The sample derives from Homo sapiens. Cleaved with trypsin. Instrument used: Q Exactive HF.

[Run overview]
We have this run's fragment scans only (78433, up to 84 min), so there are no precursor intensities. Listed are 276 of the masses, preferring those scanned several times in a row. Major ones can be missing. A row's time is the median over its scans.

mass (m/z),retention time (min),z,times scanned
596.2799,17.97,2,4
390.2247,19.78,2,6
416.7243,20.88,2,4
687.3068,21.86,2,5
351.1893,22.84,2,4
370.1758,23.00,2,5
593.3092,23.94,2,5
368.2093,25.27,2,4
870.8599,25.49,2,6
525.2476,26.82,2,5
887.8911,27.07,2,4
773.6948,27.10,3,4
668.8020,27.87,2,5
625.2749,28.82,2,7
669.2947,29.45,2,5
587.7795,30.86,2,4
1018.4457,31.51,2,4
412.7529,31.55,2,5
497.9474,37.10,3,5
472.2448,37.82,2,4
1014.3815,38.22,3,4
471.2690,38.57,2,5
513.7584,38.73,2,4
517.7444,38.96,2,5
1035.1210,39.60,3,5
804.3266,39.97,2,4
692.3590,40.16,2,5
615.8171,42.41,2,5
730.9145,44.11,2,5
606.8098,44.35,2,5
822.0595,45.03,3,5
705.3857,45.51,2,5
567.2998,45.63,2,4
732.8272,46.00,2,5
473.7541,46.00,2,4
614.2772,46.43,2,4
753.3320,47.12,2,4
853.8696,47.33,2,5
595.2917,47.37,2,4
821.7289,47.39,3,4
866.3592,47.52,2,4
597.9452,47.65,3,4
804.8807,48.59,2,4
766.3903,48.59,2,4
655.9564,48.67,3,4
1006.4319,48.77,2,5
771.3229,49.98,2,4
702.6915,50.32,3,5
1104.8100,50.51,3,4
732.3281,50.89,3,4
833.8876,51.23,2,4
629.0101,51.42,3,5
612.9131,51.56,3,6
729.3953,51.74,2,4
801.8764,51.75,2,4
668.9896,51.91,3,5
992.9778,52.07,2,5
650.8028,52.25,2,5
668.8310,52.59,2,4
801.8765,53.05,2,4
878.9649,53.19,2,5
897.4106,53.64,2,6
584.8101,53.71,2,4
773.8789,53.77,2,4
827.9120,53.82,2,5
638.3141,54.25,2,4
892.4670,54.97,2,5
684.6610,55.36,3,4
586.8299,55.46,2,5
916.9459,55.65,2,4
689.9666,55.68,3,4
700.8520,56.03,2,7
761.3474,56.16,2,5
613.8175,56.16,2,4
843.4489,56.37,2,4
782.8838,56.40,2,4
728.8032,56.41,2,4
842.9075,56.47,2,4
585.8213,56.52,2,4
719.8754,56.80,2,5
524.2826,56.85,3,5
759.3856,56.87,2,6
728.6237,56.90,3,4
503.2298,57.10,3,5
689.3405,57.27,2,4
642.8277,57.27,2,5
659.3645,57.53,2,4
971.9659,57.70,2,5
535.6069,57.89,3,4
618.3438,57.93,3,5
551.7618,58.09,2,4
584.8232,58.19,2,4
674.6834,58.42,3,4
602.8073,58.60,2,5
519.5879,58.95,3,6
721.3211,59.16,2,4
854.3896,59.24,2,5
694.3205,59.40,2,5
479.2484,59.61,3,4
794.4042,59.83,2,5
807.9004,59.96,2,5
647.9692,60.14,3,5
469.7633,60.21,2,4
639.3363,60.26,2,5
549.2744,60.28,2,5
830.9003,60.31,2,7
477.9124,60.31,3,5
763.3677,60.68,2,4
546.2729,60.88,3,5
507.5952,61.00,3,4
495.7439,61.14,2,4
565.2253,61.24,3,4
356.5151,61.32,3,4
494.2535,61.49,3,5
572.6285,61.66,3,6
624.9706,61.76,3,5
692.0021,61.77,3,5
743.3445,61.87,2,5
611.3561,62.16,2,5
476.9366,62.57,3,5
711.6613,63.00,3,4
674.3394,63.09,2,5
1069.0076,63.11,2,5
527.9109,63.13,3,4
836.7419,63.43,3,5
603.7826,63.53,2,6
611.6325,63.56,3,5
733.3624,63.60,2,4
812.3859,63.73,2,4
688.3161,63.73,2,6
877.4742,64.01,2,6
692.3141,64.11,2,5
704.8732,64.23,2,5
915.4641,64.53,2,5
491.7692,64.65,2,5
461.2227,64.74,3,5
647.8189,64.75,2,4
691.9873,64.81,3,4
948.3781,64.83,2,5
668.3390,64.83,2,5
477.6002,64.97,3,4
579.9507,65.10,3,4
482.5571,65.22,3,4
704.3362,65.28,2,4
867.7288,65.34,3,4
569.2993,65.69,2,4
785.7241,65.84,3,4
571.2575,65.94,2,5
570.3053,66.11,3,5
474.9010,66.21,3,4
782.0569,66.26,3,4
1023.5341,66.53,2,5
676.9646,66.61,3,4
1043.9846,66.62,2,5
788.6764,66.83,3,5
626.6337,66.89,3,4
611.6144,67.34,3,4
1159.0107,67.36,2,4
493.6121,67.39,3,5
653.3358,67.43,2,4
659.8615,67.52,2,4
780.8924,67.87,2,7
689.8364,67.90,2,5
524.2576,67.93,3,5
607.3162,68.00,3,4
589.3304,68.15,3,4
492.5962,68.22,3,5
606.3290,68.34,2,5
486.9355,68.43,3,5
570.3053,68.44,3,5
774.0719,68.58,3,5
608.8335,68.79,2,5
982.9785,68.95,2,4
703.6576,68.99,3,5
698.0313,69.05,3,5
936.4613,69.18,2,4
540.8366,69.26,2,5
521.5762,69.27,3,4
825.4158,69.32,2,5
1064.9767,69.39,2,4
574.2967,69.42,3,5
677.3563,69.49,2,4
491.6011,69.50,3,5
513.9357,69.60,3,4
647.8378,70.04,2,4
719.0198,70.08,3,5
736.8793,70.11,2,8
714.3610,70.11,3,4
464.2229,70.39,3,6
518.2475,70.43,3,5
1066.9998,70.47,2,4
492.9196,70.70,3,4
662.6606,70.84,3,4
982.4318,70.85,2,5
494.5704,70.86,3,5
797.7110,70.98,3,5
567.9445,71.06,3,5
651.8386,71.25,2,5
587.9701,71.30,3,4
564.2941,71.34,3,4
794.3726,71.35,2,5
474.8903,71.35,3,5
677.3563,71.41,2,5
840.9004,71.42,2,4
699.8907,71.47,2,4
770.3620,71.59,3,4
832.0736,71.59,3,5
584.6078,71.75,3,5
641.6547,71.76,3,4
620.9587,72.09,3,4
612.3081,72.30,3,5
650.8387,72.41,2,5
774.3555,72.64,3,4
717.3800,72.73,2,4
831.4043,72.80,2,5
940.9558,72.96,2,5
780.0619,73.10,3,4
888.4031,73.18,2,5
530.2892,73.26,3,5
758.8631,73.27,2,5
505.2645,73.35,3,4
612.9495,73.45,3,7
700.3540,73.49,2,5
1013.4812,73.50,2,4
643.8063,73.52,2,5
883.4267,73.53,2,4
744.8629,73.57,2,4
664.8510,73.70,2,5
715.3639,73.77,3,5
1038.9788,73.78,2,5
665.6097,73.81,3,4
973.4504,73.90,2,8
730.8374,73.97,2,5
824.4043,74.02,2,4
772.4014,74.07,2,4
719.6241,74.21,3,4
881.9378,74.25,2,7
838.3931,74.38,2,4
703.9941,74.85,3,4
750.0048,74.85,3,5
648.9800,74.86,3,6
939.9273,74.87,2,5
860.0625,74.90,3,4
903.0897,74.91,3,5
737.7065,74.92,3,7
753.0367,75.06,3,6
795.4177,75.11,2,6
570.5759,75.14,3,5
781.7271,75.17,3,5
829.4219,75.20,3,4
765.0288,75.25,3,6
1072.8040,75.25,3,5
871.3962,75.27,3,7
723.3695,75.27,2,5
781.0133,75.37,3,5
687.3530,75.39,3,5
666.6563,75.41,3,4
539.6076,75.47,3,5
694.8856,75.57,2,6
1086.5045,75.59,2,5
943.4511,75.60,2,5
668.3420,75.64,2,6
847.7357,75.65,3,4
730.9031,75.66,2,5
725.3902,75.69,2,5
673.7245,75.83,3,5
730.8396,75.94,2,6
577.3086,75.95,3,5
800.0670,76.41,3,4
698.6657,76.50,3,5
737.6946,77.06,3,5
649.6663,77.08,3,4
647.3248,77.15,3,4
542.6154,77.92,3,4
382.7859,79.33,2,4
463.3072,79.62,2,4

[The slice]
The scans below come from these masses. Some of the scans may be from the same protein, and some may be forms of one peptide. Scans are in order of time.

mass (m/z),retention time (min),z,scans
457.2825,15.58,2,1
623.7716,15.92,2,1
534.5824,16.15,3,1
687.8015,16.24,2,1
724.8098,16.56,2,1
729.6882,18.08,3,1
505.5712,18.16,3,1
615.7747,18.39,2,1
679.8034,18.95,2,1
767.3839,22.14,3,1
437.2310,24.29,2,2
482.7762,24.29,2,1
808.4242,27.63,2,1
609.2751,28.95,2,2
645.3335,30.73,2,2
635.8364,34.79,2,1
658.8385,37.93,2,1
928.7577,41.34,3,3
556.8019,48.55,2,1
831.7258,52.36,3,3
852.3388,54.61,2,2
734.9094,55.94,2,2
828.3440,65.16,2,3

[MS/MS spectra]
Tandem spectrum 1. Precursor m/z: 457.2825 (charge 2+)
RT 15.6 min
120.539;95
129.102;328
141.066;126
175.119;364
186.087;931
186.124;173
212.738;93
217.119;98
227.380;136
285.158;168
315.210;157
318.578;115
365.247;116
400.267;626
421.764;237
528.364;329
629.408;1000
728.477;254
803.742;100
Candidate: ANVTKPKR
Posterior probability: 0.99
Protein: Transferrin receptor protein 1 (TFRC, P02786)
Identified fragments: 629.408 is y5, 186.087 is b2, 400.267 is y3, 175.119 is y1, 528.364 is y4, 728.477 is y6, 421.764 is y7++, 285.158 is b3, 315.210 is y5++

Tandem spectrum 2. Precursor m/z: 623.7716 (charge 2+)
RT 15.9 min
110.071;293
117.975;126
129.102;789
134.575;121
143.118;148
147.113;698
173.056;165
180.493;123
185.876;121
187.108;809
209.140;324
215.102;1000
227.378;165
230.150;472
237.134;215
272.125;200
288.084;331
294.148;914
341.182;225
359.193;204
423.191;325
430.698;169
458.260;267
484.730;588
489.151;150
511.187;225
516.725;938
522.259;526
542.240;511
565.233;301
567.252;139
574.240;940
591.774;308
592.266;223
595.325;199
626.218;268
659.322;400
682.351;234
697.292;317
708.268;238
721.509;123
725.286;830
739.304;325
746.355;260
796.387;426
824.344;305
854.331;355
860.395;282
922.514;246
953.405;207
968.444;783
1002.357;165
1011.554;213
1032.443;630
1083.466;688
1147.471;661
Candidate: VDGDNSHVEM(+15.99)K
Posterior probability: 0.99
Protein: Transferrin receptor protein 1 (TFRC, P02786)
Identified fragments: 215.102 is b2, 574.240 is y10++, 516.725 is y9++, 294.148 is y2, 725.286 is b7, 187.108 is a2, 129.102 is y1-H2O, 968.444 is y9-CH4SO, 147.113 is y1, 1083.466 is y10-CH4SO, 1147.471 is y10, 1032.443 is y9, 522.259 is y4, 542.240 is y10-CH4SO++, 230.150 is y2-CH4SO, 659.322 is y5, 288.084 is internal DGD, 423.191 is y3, 209.140 is internal HV-CO, 697.292 is a7, 591.774 is parent-CH4SO++, 824.344 is b8, 565.233 is y10-H2O++, 110.071 is Imm-H, 860.395 is y7, 458.260 is y4-CH4SO, 746.355 is y6, 708.268 is b7-NH3, 682.351 is y6-CH4SO, 237.134 is internal HV, 953.405 is b9, 359.193 is y3-CH4SO, 272.125 is b3, 430.698 is y7++, 173.056 is internal DG

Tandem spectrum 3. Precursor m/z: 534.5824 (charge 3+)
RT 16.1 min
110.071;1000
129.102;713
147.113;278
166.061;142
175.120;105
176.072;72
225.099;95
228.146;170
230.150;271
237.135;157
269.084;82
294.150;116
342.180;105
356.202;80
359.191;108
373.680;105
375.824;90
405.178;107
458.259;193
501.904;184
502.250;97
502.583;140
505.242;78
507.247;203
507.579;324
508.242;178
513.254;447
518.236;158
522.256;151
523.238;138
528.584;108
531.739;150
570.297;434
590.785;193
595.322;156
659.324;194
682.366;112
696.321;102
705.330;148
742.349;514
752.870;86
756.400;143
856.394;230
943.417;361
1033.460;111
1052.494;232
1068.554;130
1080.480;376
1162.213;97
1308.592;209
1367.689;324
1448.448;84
Against scan 2, this peptide measures about 355.20 Da heavier. The peaks in common include that scan's y1, y2, y4 and y5. Shifted by that mass: scan 2's b2 to 570.297 (b5 here), b7 to 1080.480 (b10 here), b9 to 1308.592 (b12 here).
Candidate: ARQVDGDNSHVEM(+15.99)K
Posterior probability: 0.99
Protein: Transferrin receptor protein 1 (TFRC, P02786)
Identified fragments: 110.071 is Imm-H, 129.102 is y1-H2O, 742.349 is b7, 513.254 is parent-CH4SO+++, 570.297 is b5, 1080.480 is b10, 943.417 is b9, 147.113 is y1, 230.150 is y2-CH4SO, 1052.494 is a10, 856.394 is b8, 1308.592 is b12, 659.324 is y5, 458.259 is y4-CH4SO, 228.146 is b2, 237.135 is internal HV, 595.322 is y5-CH4SO, 522.256 is y4, 531.739 is b10-H2O++, 294.150 is y2, 528.584 is parent-H2O+++, 359.191 is y3-CH4SO, 405.178 is y3-H2O, 373.680 is y6++, 225.099 is internal SH, 356.202 is b3, 505.242 is y4-NH3

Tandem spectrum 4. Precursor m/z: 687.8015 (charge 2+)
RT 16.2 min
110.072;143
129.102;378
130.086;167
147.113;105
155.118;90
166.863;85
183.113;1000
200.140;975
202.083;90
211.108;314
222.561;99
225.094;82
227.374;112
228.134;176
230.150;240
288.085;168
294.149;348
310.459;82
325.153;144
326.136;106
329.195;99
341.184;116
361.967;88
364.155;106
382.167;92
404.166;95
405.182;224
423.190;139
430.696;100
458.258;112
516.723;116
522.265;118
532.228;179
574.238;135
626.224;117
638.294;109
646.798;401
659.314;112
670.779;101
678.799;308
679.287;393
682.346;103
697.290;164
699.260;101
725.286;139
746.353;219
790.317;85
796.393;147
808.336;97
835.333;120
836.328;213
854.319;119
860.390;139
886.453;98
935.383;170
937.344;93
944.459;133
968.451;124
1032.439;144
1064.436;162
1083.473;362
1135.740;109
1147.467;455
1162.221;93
Compared with scan 2, this peptide measures about 128.06 Da heavier. Recurring here: scan 2's y5, y6, y7, y7++, y9, y9++, y10 and y10++.
Candidate: QVDGDNSHVEM(+15.99)K
Posterior probability: 0.99
Protein: Transferrin receptor protein 1 (TFRC, P02786)
Identified fragments: 200.140 is a2, 1147.467 is y10, 679.287 is parent-NH3++, 129.102 is y1-H2O, 1083.473 is y10-CH4SO, 294.149 is y2, 211.108 is b2-NH3, 678.799 is parent-H2O++, 230.150 is y2-CH4SO, 405.182 is y3-H2O, 746.353 is y6, 532.228 is b10-H2O++, 228.134 is b2, 935.383 is b9-NH3, 288.085 is internal DGD, 130.086 is y1-NH3, 1064.436 is b10-NH3, 796.393 is y7-CH4SO, 1032.439 is y9, 325.153 is b3-H2O, 110.072 is Imm-H, 423.190 is y3, 860.390 is y7, 574.238 is y10++, 835.333 is b8-H2O, 522.265 is y4, 516.723 is y9++, 458.258 is y4-CH4SO, 659.314 is y5, 326.136 is b3-NH3, 147.113 is y1, 699.260 is b7-NH3, 430.696 is y7++, 382.167 is b4-H2O, 202.083 is internal NS

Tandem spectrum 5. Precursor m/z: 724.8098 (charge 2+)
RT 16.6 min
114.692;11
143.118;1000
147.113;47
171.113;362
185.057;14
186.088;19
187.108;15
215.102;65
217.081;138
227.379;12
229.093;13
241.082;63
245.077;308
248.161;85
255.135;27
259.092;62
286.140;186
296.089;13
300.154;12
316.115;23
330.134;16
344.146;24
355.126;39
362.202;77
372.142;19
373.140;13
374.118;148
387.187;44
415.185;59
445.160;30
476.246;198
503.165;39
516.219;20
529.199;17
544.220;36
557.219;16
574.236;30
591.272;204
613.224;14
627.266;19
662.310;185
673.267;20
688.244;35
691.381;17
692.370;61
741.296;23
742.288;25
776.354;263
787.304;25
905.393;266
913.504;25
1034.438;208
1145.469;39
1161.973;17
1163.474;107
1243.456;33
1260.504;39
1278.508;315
Candidate: AVDEEENADNNTK
Posterior probability: 0.99
Protein: Transferrin receptor protein 1 (TFRC, P02786)
Identified fragments: 143.118 is a2, 171.113 is b2, 1278.508 is y11, 245.077 is internal DE, 905.393 is y8, 776.354 is y7, 1034.438 is y9, 591.272 is y5, 476.246 is y4, 286.140 is b3, 662.310 is y6, 374.118 is internal DEE, 217.081 is internal DE-CO, 1163.474 is y10, 248.161 is y2, 362.202 is y3, 215.102 is internal VD, 241.082 is internal EE-H2O, 259.092 is internal EE, 415.185 is b4, 147.113 is y1, 387.187 is a4, 1145.469 is y10-H2O, 1260.504 is y11-H2O, 503.165 is internal DEEE, 544.220 is b5, 787.304 is b7, 344.146 is internal VDE, 673.267 is b6, 186.088 is internal NA, 187.108 is internal VD-CO, 229.093 is internal NN

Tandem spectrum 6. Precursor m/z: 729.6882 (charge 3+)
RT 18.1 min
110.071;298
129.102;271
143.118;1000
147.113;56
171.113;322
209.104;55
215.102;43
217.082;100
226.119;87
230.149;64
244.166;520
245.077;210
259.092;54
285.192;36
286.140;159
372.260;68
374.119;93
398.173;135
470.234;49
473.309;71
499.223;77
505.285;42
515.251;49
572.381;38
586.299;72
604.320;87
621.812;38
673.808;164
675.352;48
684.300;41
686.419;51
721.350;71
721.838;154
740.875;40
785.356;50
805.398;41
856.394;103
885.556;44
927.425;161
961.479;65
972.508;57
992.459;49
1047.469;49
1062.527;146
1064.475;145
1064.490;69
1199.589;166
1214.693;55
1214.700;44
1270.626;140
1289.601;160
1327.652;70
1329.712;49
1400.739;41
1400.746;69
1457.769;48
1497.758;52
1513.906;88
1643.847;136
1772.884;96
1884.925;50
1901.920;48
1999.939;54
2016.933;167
Against scan 5, the neutral mass is about 738.44 Da heavier. Shared peaks include scan 5's b2, b3 and y1. Moved by the same mass: scan 5's y4 to 1214.693 (y11 here), y5 to 1329.712 (y12 here), y6 to 1400.746 (y13 here), y8 to 1643.847 (y15 here), y9 to 1772.884 (y16 here).
Candidate: AVDEEENADNNTKANVTKPK
Posterior probability: 0.99
Protein: Transferrin receptor protein 1 (TFRC, P02786)
Identified fragments: 143.118 is a2, 244.166 is y2, 171.113 is b2, 129.102 is y1-H2O, 245.077 is internal DE, 2016.933 is y18, 286.140 is b3, 1643.847 is y15, 217.082 is internal DE-CO, 1772.884 is y16, 374.119 is internal DEE, 473.309 is y4, 1400.746 is y13, 372.260 is y3, 230.149 is internal TK, 147.113 is y1, 1214.693 is y11, 1999.939 is y18-NH3, 259.092 is internal EE, 1497.758 is y14-NH3, 686.419 is y6, 1329.712 is y12, 1901.920 is y17, 885.556 is y8, 215.102 is internal VD, 572.381 is y5

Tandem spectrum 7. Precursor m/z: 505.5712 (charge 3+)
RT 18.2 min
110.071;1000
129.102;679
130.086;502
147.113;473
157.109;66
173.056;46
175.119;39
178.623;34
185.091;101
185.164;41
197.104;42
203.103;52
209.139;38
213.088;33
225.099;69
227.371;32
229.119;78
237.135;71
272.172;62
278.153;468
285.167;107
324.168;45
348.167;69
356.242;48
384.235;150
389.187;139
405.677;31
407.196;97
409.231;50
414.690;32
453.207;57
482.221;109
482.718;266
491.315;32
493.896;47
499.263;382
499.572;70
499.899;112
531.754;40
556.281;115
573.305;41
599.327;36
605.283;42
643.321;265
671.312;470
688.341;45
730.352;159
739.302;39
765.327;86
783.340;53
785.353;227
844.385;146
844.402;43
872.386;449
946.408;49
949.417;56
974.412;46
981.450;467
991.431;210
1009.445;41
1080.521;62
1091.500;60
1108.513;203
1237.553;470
Candidate: RQVDGDNSHVEMK
Posterior probability: 0.99
Protein: Transferrin receptor protein 1 (TFRC, P02786)
Identified fragments: 110.071 is Imm-H, 129.102 is y1-H2O, 130.086 is y1-NH3, 147.113 is y1, 671.312 is b6, 1237.553 is b11, 278.153 is y2, 981.450 is a9, 872.386 is b8, 499.263 is b4, 643.321 is y5, 785.353 is b7, 991.431 is b9-H2O, 1108.513 is b10, 730.352 is y6, 384.235 is b3, 389.187 is y3-H2O, 556.281 is b5, 499.899 is parent-NH3+++, 285.167 is b2, 407.196 is y3, 229.119 is internal VE, 237.135 is internal HV, 499.572 is parent-H2O+++, 225.099 is internal SH, 1080.521 is a10, 453.207 is internal SHVE, 356.242 is a3, 173.056 is internal DG, 324.168 is internal SHV, 844.402 is y7, 197.104 is internal SH-CO, 1009.445 is b9, 209.139 is internal HV-CO

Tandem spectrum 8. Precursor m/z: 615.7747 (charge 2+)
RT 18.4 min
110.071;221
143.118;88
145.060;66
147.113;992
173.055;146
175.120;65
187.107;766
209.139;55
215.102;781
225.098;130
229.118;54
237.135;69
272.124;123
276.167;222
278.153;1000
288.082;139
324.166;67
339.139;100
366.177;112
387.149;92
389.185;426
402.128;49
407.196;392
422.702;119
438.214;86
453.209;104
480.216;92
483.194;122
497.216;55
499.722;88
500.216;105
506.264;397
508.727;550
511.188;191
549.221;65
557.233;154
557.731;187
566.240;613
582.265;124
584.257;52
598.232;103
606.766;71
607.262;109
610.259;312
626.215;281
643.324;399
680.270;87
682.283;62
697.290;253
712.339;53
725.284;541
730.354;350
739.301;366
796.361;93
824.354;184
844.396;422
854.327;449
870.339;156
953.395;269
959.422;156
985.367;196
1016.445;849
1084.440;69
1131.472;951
Compared with scan 2, this peptide measures about 15.99 Da lighter. Recurring here: scan 2's b2, b3, b7, b8, b9 and y1. Moved by the same mass: scan 2's y2 to 278.153, y3 to 407.196, y4 to 506.264, y5 to 643.324, y6 to 730.354.
Candidate: VDGDNSHVEMK
Posterior probability: 0.99
Protein: Transferrin receptor protein 1 (TFRC, P02786)
Identified fragments: 278.153 is y2, 147.113 is y1, 1131.472 is y10, 1016.445 is y9, 215.102 is b2, 187.107 is a2, 566.240 is y10++, 508.727 is y9++, 725.284 is b7, 389.185 is y3-H2O, 844.396 is y7, 643.324 is y5, 506.264 is y4, 407.196 is y3, 730.354 is y6, 953.395 is b9, 697.290 is a7, 110.071 is Imm-H, 557.731 is y10-NH3++, 824.354 is b8, 959.422 is y8, 557.233 is y10-H2O++, 173.055 is internal DG, 288.082 is internal DGD, 225.098 is internal SH, 272.124 is b3, 422.702 is y7++, 366.177 is internal HVE, 607.262 is parent-NH3++, 500.216 is y9-NH3++, 453.209 is internal SHVE, 339.139 is internal NSH, 796.361 is a8, 387.149 is b4, 480.216 is y8++, 499.722 is y9-H2O++, 606.766 is parent-H2O++, 237.135 is internal HV, 1084.440 is b10, 324.166 is internal SHV, 145.060 is internal DG-CO, 497.216 is internal HVEM, 209.139 is internal HV-CO, 229.118 is internal VE, 712.339 is y6-H2O, 402.128 is internal DGDN

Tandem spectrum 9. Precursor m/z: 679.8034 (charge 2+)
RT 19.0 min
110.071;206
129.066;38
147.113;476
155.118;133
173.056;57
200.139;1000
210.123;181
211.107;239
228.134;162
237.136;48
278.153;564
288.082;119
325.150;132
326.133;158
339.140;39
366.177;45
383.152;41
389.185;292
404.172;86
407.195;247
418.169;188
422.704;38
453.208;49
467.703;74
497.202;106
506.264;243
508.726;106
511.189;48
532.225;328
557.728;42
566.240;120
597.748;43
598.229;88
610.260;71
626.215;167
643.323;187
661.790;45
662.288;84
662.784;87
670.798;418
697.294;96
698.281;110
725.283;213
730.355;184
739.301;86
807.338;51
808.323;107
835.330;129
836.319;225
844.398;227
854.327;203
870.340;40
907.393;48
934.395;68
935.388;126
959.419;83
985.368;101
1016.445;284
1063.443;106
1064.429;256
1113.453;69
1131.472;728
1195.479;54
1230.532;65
Relative to scan 4, the neutral mass is about 16.00 Da lighter. The peaks in common include scan 4's b2 and y1. Moved by the same mass: that scan's y2 to 278.153, y3 to 407.195, y4 to 506.264, y5 to 643.323, y6 to 730.355.
Candidate: QVDGDNSHVEMK
Posterior probability: 0.99
Protein: Transferrin receptor protein 1 (TFRC, P02786)
Identified fragments: 200.139 is a2, 1131.472 is y10, 278.153 is y2, 147.113 is y1, 670.798 is parent-H2O++, 532.225 is b10-H2O++, 389.185 is y3-H2O, 1016.445 is y9, 1064.429 is b10-NH3, 407.195 is y3, 506.264 is y4, 211.107 is b2-NH3, 844.398 is y7, 836.319 is b8-NH3, 110.071 is Imm-H, 418.169 is b8-H2O++, 643.323 is y5, 730.355 is y6, 210.123 is b2-H2O, 228.134 is b2, 326.133 is b3-NH3, 325.150 is b3-H2O, 835.330 is b8-H2O, 935.388 is b9-NH3, 566.240 is y10++, 288.082 is internal DGD, 1063.443 is b10-H2O, 508.726 is y9++, 497.202 is b5-H2O, 959.419 is y8, 467.703 is b9-H2O++, 1113.453 is y10-H2O, 934.395 is b9-H2O, 1230.532 is y11, 173.056 is internal DG, 453.208 is internal SHVE, 237.136 is internal HV, 366.177 is internal HVE, 597.748 is b11-H2O++, 557.728 is y10-NH3++, 383.152 is b4-NH3, 339.140 is internal NSH, 422.704 is y7++

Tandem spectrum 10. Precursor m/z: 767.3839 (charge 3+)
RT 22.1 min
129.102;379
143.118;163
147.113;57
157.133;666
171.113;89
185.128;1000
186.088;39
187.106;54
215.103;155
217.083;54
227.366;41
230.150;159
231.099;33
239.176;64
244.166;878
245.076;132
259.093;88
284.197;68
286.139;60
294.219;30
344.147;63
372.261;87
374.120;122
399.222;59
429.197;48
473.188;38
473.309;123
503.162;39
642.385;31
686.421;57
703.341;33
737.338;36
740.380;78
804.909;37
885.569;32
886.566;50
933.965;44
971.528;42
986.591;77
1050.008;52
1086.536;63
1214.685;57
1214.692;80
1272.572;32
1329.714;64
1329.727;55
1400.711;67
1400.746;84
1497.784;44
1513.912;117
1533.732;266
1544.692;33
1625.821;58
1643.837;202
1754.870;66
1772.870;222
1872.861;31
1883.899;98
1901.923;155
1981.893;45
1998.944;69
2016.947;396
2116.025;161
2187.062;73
Against scan 6, this peptide measures about 113.09 Da heavier. Shared peaks include that scan's y6, y11, y12, y13, y15, y16, y17 and y18. Shifted by that mass: scan 6's b2 to 284.197 (b3 here), b3 to 399.222 (b4 here).
Candidate: LAVDEEENADNNTKANVTKPK
Posterior probability: 0.99
Protein: Transferrin receptor protein 1 (TFRC, P02786)
Identified fragments: 185.128 is b2, 244.166 is y2, 157.133 is a2, 2016.947 is y18, 129.102 is y1-H2O, 1772.870 is y16, 1643.837 is y15, 143.118 is internal AV-CO, 2116.025 is y19, 230.150 is internal TK, 1901.923 is y17, 215.103 is internal VD, 245.076 is internal DE, 473.309 is y4, 374.120 is internal DEE, 1883.899 is y17-H2O, 171.113 is internal AV, 259.093 is internal EE, 372.261 is y3, 1400.746 is y13, 986.591 is y9, 2187.062 is y20, 1998.944 is y18-H2O, 284.197 is b3, 1754.870 is y16-H2O, 1329.714 is y12, 344.147 is internal VDE, 286.139 is internal AVD, 399.222 is b4, 1625.821 is y15-H2O, 147.113 is y1, 686.421 is y6, 1214.685 is y11, 187.106 is internal VD-CO, 217.083 is internal DE-CO, 1050.008 is y19-NH3++, 186.088 is internal NA, 503.162 is internal DEEE, 473.188 is internal VDEE, 231.099 is internal EE-CO

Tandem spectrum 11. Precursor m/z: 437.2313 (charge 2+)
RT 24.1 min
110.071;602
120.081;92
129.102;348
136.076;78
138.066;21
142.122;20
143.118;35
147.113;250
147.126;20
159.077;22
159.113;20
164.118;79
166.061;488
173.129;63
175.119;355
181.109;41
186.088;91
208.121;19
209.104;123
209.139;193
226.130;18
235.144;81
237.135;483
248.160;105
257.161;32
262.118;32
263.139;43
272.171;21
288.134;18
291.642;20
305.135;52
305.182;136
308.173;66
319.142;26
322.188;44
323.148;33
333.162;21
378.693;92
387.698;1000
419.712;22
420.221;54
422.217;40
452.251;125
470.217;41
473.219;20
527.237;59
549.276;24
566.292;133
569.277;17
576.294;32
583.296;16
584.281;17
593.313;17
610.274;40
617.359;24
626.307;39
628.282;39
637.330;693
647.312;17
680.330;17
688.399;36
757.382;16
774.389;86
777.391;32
Candidate: VHANFGTK
Posterior probability: 0.99
Protein: Transferrin receptor protein 1 (TFRC, P02786)
Identified fragments: 387.698 is y7++, 637.330 is y6, 110.071 is Imm-H, 237.135 is b2, 129.102 is y1-H2O, 147.113 is y1, 209.139 is a2, 305.182 is y3, 566.292 is y5, 452.251 is y4, 209.104 is internal HA, 248.160 is y2, 120.081 is Imm-F, 378.693 is y7-H2O++, 186.088 is internal AN, 774.389 is y7, 308.173 is b3, 181.109 is internal HA-CO, 470.217 is internal HANF, 422.217 is b4, 626.307 is b6, 323.148 is internal HAN, 262.118 is internal NF, 319.142 is internal NFG, 549.276 is y5-NH3, 159.077 is internal GT, 569.277 is b5

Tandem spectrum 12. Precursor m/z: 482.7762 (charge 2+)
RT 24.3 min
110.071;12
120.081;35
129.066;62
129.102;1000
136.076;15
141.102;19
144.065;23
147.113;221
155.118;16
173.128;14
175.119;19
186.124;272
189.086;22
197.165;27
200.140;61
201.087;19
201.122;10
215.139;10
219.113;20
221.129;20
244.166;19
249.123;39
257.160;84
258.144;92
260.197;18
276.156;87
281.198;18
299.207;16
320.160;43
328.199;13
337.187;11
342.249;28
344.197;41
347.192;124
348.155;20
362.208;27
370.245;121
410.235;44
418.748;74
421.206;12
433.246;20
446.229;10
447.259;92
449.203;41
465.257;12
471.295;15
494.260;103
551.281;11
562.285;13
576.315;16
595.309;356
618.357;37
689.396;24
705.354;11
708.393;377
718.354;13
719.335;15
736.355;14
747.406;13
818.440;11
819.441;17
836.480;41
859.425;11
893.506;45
Candidate: AGKITFAEK
Posterior probability: 0.99
Protein: Transferrin receptor protein 1 (TFRC, P02786)
Identified fragments: 129.102 is y1-H2O, 708.393 is y6, 595.309 is y5, 186.124 is internal GK, 147.113 is y1, 347.192 is y3, 370.245 is b4, 494.260 is y4, 447.259 is y8++, 258.144 is y2-H2O, 276.156 is y2, 257.160 is b3, 418.748 is y7++, 129.066 is b2, 893.506 is y8, 410.235 is y7-NH3++, 320.160 is internal TFA, 449.203 is internal TFAE, 836.480 is y7, 344.197 is internal ITF-H2O, 249.123 is internal TF, 618.357 is b6, 120.081 is Imm-F, 342.249 is a4, 362.208 is internal ITF, 689.396 is b7, 348.155 is internal FAE, 221.129 is internal TF-CO, 219.113 is internal FA, 433.246 is internal ITFA, 201.087 is internal AE, 299.207 is internal GKI, 471.295 is b5, 818.440 is b8, 215.139 is internal IT

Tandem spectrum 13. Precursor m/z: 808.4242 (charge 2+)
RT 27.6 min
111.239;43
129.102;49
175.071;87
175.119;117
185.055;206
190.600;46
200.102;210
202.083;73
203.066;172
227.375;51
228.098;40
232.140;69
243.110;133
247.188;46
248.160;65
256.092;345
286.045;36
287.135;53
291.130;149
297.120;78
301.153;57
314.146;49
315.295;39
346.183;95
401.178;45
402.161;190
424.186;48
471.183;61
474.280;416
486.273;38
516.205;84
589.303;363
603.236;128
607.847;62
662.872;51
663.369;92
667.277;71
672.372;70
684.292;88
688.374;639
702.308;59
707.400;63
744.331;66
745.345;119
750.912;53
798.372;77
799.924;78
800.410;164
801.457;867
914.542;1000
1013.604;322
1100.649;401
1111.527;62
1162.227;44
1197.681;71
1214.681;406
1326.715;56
Candidate: DSAQNSVIIVDKNGR
Posterior probability: 0.99
Protein: Transferrin receptor protein 1 (TFRC, P02786)
Identified fragments: 914.542 is y8, 801.457 is y7, 688.374 is y6, 474.280 is y4, 1214.681 is y11, 1100.649 is y10, 589.303 is y5, 256.092 is b3-H2O, 1013.604 is y9, 200.102 is internal AQ, 185.055 is b2-H2O, 402.161 is b4, 203.066 is b2, 243.110 is internal QN, 603.236 is b6, 175.119 is y1, 346.183 is y3, 663.369 is y12-NH3++, 684.292 is b7-H2O, 175.071 is a2, 516.205 is b5, 798.372 is b8-NH3, 202.083 is internal NS, 232.140 is y2, 707.400 is y13++, 607.847 is y11++, 702.308 is b7, 301.153 is internal NSV, 750.912 is y14++, 287.135 is internal SAQ, 662.872 is y12-H2O++, 314.146 is internal AQN, 401.178 is internal SAQN

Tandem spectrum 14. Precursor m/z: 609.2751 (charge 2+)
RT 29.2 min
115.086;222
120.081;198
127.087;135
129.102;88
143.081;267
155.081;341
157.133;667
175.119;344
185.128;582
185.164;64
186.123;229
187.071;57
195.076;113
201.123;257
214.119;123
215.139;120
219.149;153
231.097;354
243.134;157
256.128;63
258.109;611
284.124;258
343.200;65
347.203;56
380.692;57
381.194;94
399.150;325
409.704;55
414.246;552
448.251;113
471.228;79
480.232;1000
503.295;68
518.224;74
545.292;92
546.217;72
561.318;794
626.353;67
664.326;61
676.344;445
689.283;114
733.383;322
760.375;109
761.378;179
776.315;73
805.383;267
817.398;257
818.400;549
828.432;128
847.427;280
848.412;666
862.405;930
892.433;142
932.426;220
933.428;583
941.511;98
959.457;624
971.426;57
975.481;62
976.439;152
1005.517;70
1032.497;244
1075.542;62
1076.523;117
Candidate: EEPGEDFPAAR
Posterior probability: 0.99
Protein: Transferrin receptor protein 1 (TFRC, P02786)
Identified fragments: 480.232 is y9++, 862.405 is y8, 561.318 is y5, 959.457 is y9, 414.246 is y4, 676.344 is y6, 231.097 is a2, 175.119 is y1, 399.150 is internal PGED, 805.383 is y7, 284.124 is internal EPG, 120.081 is Imm-F, 471.228 is y9-H2O++, 546.217 is internal PGEDF
Likely co-fragmented peptide: ALVDGPC(+57.02)TQVR, 2+, precursor 608.31. Ions: 185.128 is b2, 503.295 is y4, 760.375 is y6, 817.398 is y7, 932.426 is y8

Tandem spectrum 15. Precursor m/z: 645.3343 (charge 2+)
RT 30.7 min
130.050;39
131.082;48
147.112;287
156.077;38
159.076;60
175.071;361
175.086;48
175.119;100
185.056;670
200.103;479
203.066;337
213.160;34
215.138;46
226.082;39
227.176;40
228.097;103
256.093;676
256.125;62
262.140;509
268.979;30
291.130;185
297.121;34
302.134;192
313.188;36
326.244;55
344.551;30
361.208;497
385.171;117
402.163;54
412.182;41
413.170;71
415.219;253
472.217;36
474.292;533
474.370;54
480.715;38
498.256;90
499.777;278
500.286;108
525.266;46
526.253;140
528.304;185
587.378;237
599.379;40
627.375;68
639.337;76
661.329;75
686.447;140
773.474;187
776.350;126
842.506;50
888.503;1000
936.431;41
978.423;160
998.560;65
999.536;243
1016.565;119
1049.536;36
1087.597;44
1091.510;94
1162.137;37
Compared with scan 13, this peptide measures about 326.18 Da lighter. Shared peaks include that scan's b2 and b4. Moved by the same mass: scan 13's y11 to 888.503 (y8 here).
Candidate: DSAQN(+0.98)SVIIVDK
Posterior probability: 0.99
Protein: Transferrin receptor protein 1 (TFRC, P02786)
Identified fragments: 888.503 is y8, 256.093 is b3-H2O, 185.056 is b2-H2O, 474.292 is y4, 262.140 is y2, 361.208 is y3, 200.103 is internal AQ, 175.071 is a2, 203.066 is b2, 147.112 is y1, 499.777 is y9-H2O++, 415.219 is internal N(+0.98)SVI, 999.536 is y9-NH3, 587.378 is y5, 302.134 is internal N(+0.98)SV, 773.474 is y7, 686.447 is y6, 1016.565 is y9, 998.560 is y9-H2O, 159.076 is internal SA, 326.244 is internal VII, 402.163 is b4, 131.082 is internal SA-CO, 1087.597 is y10, 227.176 is internal II, 213.160 is internal VI

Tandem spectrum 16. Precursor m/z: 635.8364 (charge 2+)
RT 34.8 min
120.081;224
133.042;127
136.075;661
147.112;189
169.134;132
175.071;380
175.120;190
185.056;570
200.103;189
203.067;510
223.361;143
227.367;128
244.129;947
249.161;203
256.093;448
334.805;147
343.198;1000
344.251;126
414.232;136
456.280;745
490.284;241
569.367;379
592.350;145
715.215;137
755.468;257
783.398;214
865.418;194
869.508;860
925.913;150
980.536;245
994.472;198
Against scan 15, this peptide measures about 19.00 Da lighter. Recurring here: that scan's b2 and y1. Shifted by that mass: scan 15's y8 to 869.508.
Candidate: DSAQNSVIIVD(-18.01)K
Posterior probability: 0.90
Protein: Transferrin receptor protein 1 (TFRC, P02786)
Identified fragments: 343.198 is y3, 244.129 is y2, 869.508 is y8, 456.280 is y4, 185.056 is b2-H2O, 203.067 is b2, 256.093 is b3-H2O, 175.071 is a2, 569.367 is y5, 755.468 is y7, 980.536 is y9-NH3, 490.284 is y9-H2O++, 200.103 is internal AQ, 147.112 is y1, 414.232 is internal NSVI

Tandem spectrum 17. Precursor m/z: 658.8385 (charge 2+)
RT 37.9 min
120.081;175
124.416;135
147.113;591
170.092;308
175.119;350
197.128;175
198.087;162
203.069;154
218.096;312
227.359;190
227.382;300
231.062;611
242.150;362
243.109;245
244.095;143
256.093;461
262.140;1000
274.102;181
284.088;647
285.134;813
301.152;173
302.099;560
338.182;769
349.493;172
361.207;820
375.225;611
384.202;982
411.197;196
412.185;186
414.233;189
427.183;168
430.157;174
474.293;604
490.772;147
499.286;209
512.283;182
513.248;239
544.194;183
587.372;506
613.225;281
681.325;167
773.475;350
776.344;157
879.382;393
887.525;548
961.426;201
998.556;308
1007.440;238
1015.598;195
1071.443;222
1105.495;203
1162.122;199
Against scan 15, the neutral mass is about 27.01 Da heavier. Recurring here: scan 15's y1, y2, y3, y4, y5 and y7.
Candidate: (+27.99)-DSAQNSVIIVDK
Posterior probability: 0.85
Protein: Transferrin receptor protein 1 (TFRC, P02786)
Identified fragments: 262.140 is y2, 361.207 is y3, 284.088 is b3-H2O, 231.062 is b2, 474.293 is y4, 147.113 is y1, 302.099 is b3, 887.525 is y8, 587.372 is y5, 773.475 is y7, 998.556 is y9-NH3, 613.225 is b6-H2O, 243.109 is internal QN, 499.286 is y9-H2O++, 414.233 is internal NSVI, 544.194 is b5, 274.102 is a3, 430.157 is b4, 301.152 is internal NSV, 203.069 is a2

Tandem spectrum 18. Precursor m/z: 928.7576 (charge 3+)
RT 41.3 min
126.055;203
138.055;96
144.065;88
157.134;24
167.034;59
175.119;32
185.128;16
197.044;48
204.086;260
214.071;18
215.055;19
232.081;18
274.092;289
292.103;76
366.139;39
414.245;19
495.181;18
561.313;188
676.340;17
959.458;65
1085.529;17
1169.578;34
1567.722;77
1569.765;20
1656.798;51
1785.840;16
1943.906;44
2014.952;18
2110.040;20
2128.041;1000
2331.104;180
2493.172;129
Candidate: LAGTESPVREEPGEDFPAAR, carrying O-linked sugar of composition HexNAc1Hex1NeuAc1 (+656.228 Da) at an undetermined site
Posterior probability: 0.90
Protein: Transferrin receptor protein 1 (TFRC, P02786)
Identified fragments: 2128.041 is Y0, 274.092 is NeuAc-H2O, 204.086 is HexNAc, 561.313 is y5, 2331.104 is Y1, 138.055 is HexNAc fragment, 144.065 is HexNAc fragment, 1567.722 is b15, 292.103 is NeuAc, 959.458 is y9, 1656.798 is y15, 1943.906 is y18, 366.139 is HexHexNAc, 1169.578 is b11, 175.119 is y1, 157.134 is a2, 1569.765 is y14, 414.245 is y4, 2014.952 is y19, 676.340 is y6, 1785.840 is y16, 185.128 is b2

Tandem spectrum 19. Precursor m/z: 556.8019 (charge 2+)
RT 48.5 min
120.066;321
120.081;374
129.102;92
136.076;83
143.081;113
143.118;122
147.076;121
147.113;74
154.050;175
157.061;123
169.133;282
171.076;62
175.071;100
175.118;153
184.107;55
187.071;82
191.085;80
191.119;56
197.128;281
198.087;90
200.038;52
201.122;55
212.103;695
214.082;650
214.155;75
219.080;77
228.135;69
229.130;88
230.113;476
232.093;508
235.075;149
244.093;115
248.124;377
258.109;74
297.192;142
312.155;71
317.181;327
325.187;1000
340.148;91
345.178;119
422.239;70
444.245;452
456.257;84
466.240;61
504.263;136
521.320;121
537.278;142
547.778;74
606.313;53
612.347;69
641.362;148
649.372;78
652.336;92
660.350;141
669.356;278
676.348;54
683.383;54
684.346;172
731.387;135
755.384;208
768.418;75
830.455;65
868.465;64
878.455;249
Candidate: SSGLPNIPVQT
Posterior probability: 0.99
Protein: Transferrin receptor protein 1 (TFRC, P02786)
Identified fragments: 325.187 is internal LPN, 214.082 is b3-H2O, 232.093 is b3, 230.113 is y2-H2O, 444.245 is y4, 248.124 is y2, 317.181 is a4, 120.066 is y1, 669.356 is b7, 641.362 is a7, 157.061 is b2-H2O, 147.076 is a2, 345.178 is b4, 175.071 is b2, 652.336 is b7-NH3, 768.418 is y7, 422.239 is internal PNIP

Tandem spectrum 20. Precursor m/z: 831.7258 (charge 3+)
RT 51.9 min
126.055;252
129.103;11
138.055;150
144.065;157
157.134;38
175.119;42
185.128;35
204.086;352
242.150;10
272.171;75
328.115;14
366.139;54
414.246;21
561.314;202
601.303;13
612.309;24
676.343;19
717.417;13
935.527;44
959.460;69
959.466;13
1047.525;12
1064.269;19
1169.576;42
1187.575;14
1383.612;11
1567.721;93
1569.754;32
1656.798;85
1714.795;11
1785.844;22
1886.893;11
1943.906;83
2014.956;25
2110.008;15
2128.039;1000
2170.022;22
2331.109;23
Candidate: LAGTESPVREEPGEDFPAAR, carrying O-linked sugar of composition HexNAc1Hex1 (+365.132 Da) at an undetermined site
Posterior probability: 0.90
Protein: Transferrin receptor protein 1 (TFRC, P02786)
Identified fragments: 2128.039 is Y0, 204.086 is HexNAc, 561.314 is y5, 144.065 is HexNAc fragment, 138.055 is HexNAc fragment, 1567.721 is b15, 1656.798 is y15, 1943.906 is y18, 959.460 is y9, 366.139 is HexHexNAc, 1169.576 is b11, 175.119 is y1, 157.134 is a2, 185.128 is b2, 1569.754 is y14, 2014.956 is y19, 2331.109 is Y1, 1785.844 is y16, 414.246 is y4, 676.343 is y6, 1714.795 is b16, 1886.893 is y17, 242.150 is b3

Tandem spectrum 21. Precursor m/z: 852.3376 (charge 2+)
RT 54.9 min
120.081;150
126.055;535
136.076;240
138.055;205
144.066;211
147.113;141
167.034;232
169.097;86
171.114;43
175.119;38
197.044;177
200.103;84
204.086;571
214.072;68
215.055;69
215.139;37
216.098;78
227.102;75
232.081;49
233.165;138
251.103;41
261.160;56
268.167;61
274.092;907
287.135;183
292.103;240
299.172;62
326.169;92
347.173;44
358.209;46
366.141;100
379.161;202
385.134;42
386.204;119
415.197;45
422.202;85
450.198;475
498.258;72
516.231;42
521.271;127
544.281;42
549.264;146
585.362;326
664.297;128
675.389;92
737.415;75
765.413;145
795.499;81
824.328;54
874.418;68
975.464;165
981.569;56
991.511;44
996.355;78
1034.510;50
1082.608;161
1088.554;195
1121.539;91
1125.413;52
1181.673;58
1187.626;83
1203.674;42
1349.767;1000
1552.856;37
Candidate: LFGNM(+15.99)EGDC(+57.02)PSDW(+31.99)K
Posterior probability: 0.40
Protein: Transferrin receptor protein 1 (TFRC, P02786), if the peptide is right
Identified fragments: 120.081 is Imm-F, 147.113 is y1, 233.165 is a2, 664.297 is y5, 996.355 is y8, 261.160 is b2, 824.328 is y6, 1125.413 is y9, 415.197 is b4-NH3, 347.173 is y2-H2O

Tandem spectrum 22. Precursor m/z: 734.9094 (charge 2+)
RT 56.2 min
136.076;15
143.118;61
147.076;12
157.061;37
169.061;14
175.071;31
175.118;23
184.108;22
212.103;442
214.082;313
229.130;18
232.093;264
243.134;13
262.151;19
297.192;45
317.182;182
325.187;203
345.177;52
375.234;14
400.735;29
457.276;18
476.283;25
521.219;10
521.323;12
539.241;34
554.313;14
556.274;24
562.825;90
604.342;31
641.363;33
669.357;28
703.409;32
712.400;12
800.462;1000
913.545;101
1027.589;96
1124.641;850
Against scan 19, this peptide measures about 356.21 Da heavier. Recurring here: that scan's b2, b3, b4 and b7. Shifted by that mass: that scan's y1 to 476.283 (y4 here), y2 to 604.342 (y5 here), y4 to 800.462 (y7 here), y7 to 1124.641 (y10 here).
Candidate: SSGLPNIPVQTISR
Posterior probability: 0.99
Protein: Transferrin receptor protein 1 (TFRC, P02786)
Identified fragments: 800.462 is y7, 1124.641 is y10, 212.103 is internal PN, 214.082 is b3-H2O, 232.093 is b3, 325.187 is internal LPN, 317.182 is a4, 913.545 is y8, 1027.589 is y9, 562.825 is y10++, 345.177 is b4, 157.061 is b2-H2O, 539.241 is b6-NH3, 641.363 is a7, 703.409 is y6, 604.342 is y5, 175.071 is b2, 400.735 is y7++, 669.357 is b7, 476.283 is y4, 556.274 is b6, 175.118 is y1, 184.108 is internal PN-CO, 262.151 is y2, 457.276 is y8++, 375.234 is y3, 554.313 is y10-NH3++, 147.076 is a2

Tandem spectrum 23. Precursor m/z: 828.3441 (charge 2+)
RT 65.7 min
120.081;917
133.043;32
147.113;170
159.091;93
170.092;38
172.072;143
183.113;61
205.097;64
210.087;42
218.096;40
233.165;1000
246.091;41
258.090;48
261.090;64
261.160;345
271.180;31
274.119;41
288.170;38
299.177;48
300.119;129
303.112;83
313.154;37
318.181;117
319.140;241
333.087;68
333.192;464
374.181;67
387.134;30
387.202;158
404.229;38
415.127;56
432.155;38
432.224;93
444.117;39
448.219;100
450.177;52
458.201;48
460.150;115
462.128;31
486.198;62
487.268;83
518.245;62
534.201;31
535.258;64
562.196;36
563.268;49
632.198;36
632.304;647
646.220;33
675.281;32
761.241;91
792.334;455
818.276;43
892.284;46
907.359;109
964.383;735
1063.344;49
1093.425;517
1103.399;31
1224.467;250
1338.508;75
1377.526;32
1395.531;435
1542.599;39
Candidate: LFGNMEGDC(+57.02)PSDWK
Posterior probability: 0.99
Protein: Transferrin receptor protein 1 (TFRC, P02786)
Identified fragments: 233.165 is a2, 120.081 is Imm-F, 964.383 is y8, 632.304 is y5, 1093.425 is y9, 333.192 is y2, 792.334 is y6, 1395.531 is y12, 261.160 is b2, 1224.467 is y10, 319.140 is internal FGN, 147.113 is y1, 172.072 is internal GN, 300.119 is internal PSD, 318.181 is b3, 460.150 is internal DC(+57.02)PS, 907.359 is y7, 448.219 is y3, 432.224 is b4, 159.091 is Imm-W, 303.112 is internal GNM, 1338.508 is y11, 333.087 is internal GDC(+57.02), 261.090 is internal ME, 205.097 is internal FG, 486.198 is internal PSDW, 563.268 is b5, 258.090 is internal C(+57.02)P, 246.091 is internal NM, 218.096 is internal NM-CO, 1542.599 is y13, 432.155 is internal GNME, 404.229 is a4, 675.281 is b6-NH3, 133.043 is Imm-C(cam), 1377.526 is y12-H2O, 462.128 is internal EGDC(+57.02)

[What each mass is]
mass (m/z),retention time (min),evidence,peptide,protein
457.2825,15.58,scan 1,ANVTKPKR,TFRC
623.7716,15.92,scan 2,VDGDNSHVEM(+15.99)K,TFRC
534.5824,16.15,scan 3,ARQVDGDNSHVEM(+15.99)K,TFRC
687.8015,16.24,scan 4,QVDGDNSHVEM(+15.99)K,TFRC
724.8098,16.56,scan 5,AVDEEENADNNTK,TFRC
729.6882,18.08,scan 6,AVDEEENADNNTKANVTKPK,TFRC
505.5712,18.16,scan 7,RQVDGDNSHVEMK,TFRC
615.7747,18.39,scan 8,VDGDNSHVEMK,TFRC
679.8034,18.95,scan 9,QVDGDNSHVEMK,TFRC
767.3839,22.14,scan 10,LAVDEEENADNNTKANVTKPK,TFRC
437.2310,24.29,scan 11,VHANFGTK,TFRC
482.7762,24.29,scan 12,AGKITFAEK,TFRC
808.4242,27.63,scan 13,DSAQNSVIIVDKNGR,TFRC
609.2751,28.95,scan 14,EEPGEDFPAAR,TFRC
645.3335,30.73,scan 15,DSAQN(+0.98)SVIIVDK,TFRC
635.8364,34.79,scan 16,DSAQNSVIIVD(-18.01)K,TFRC
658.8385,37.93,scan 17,(+27.99)-DSAQNSVIIVDK,TFRC
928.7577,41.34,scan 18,LAGTESPVREEPGEDFPAAR with O-linked sugar of composition HexNAc1Hex1NeuAc1 (+656.228 Da) (unlocalised),TFRC
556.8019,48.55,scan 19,SSGLPNIPVQT,TFRC
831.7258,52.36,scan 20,LAGTESPVREEPGEDFPAAR with O-linked sugar of composition HexNAc1Hex1 (+365.132 Da) (unlocalised),TFRC
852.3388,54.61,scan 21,LFGNM(+15.99)EGDC(+57.02)PSDW(+31.99)K (only a guess),"TFRC, if the peptide is right"
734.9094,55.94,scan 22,SSGLPNIPVQTISR,TFRC
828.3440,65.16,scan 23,LFGNMEGDC(+57.02)PSDWK,TFRC

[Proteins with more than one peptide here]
- Scans 1, 2, 3, 4, 5, 6, 7, 8, 9, 10, 11, 12, 13, 14, 15, 16, 17, 18, 19, 20, 22 and 23: 17 peptides of Transferrin receptor protein 1 (TFRC, P02786). These scans cover residues 26-61, 101-120, 194-208, 233-240, 259-267, 326-339 and 345-358 of its 760 residues. Scan 21 may belong here too.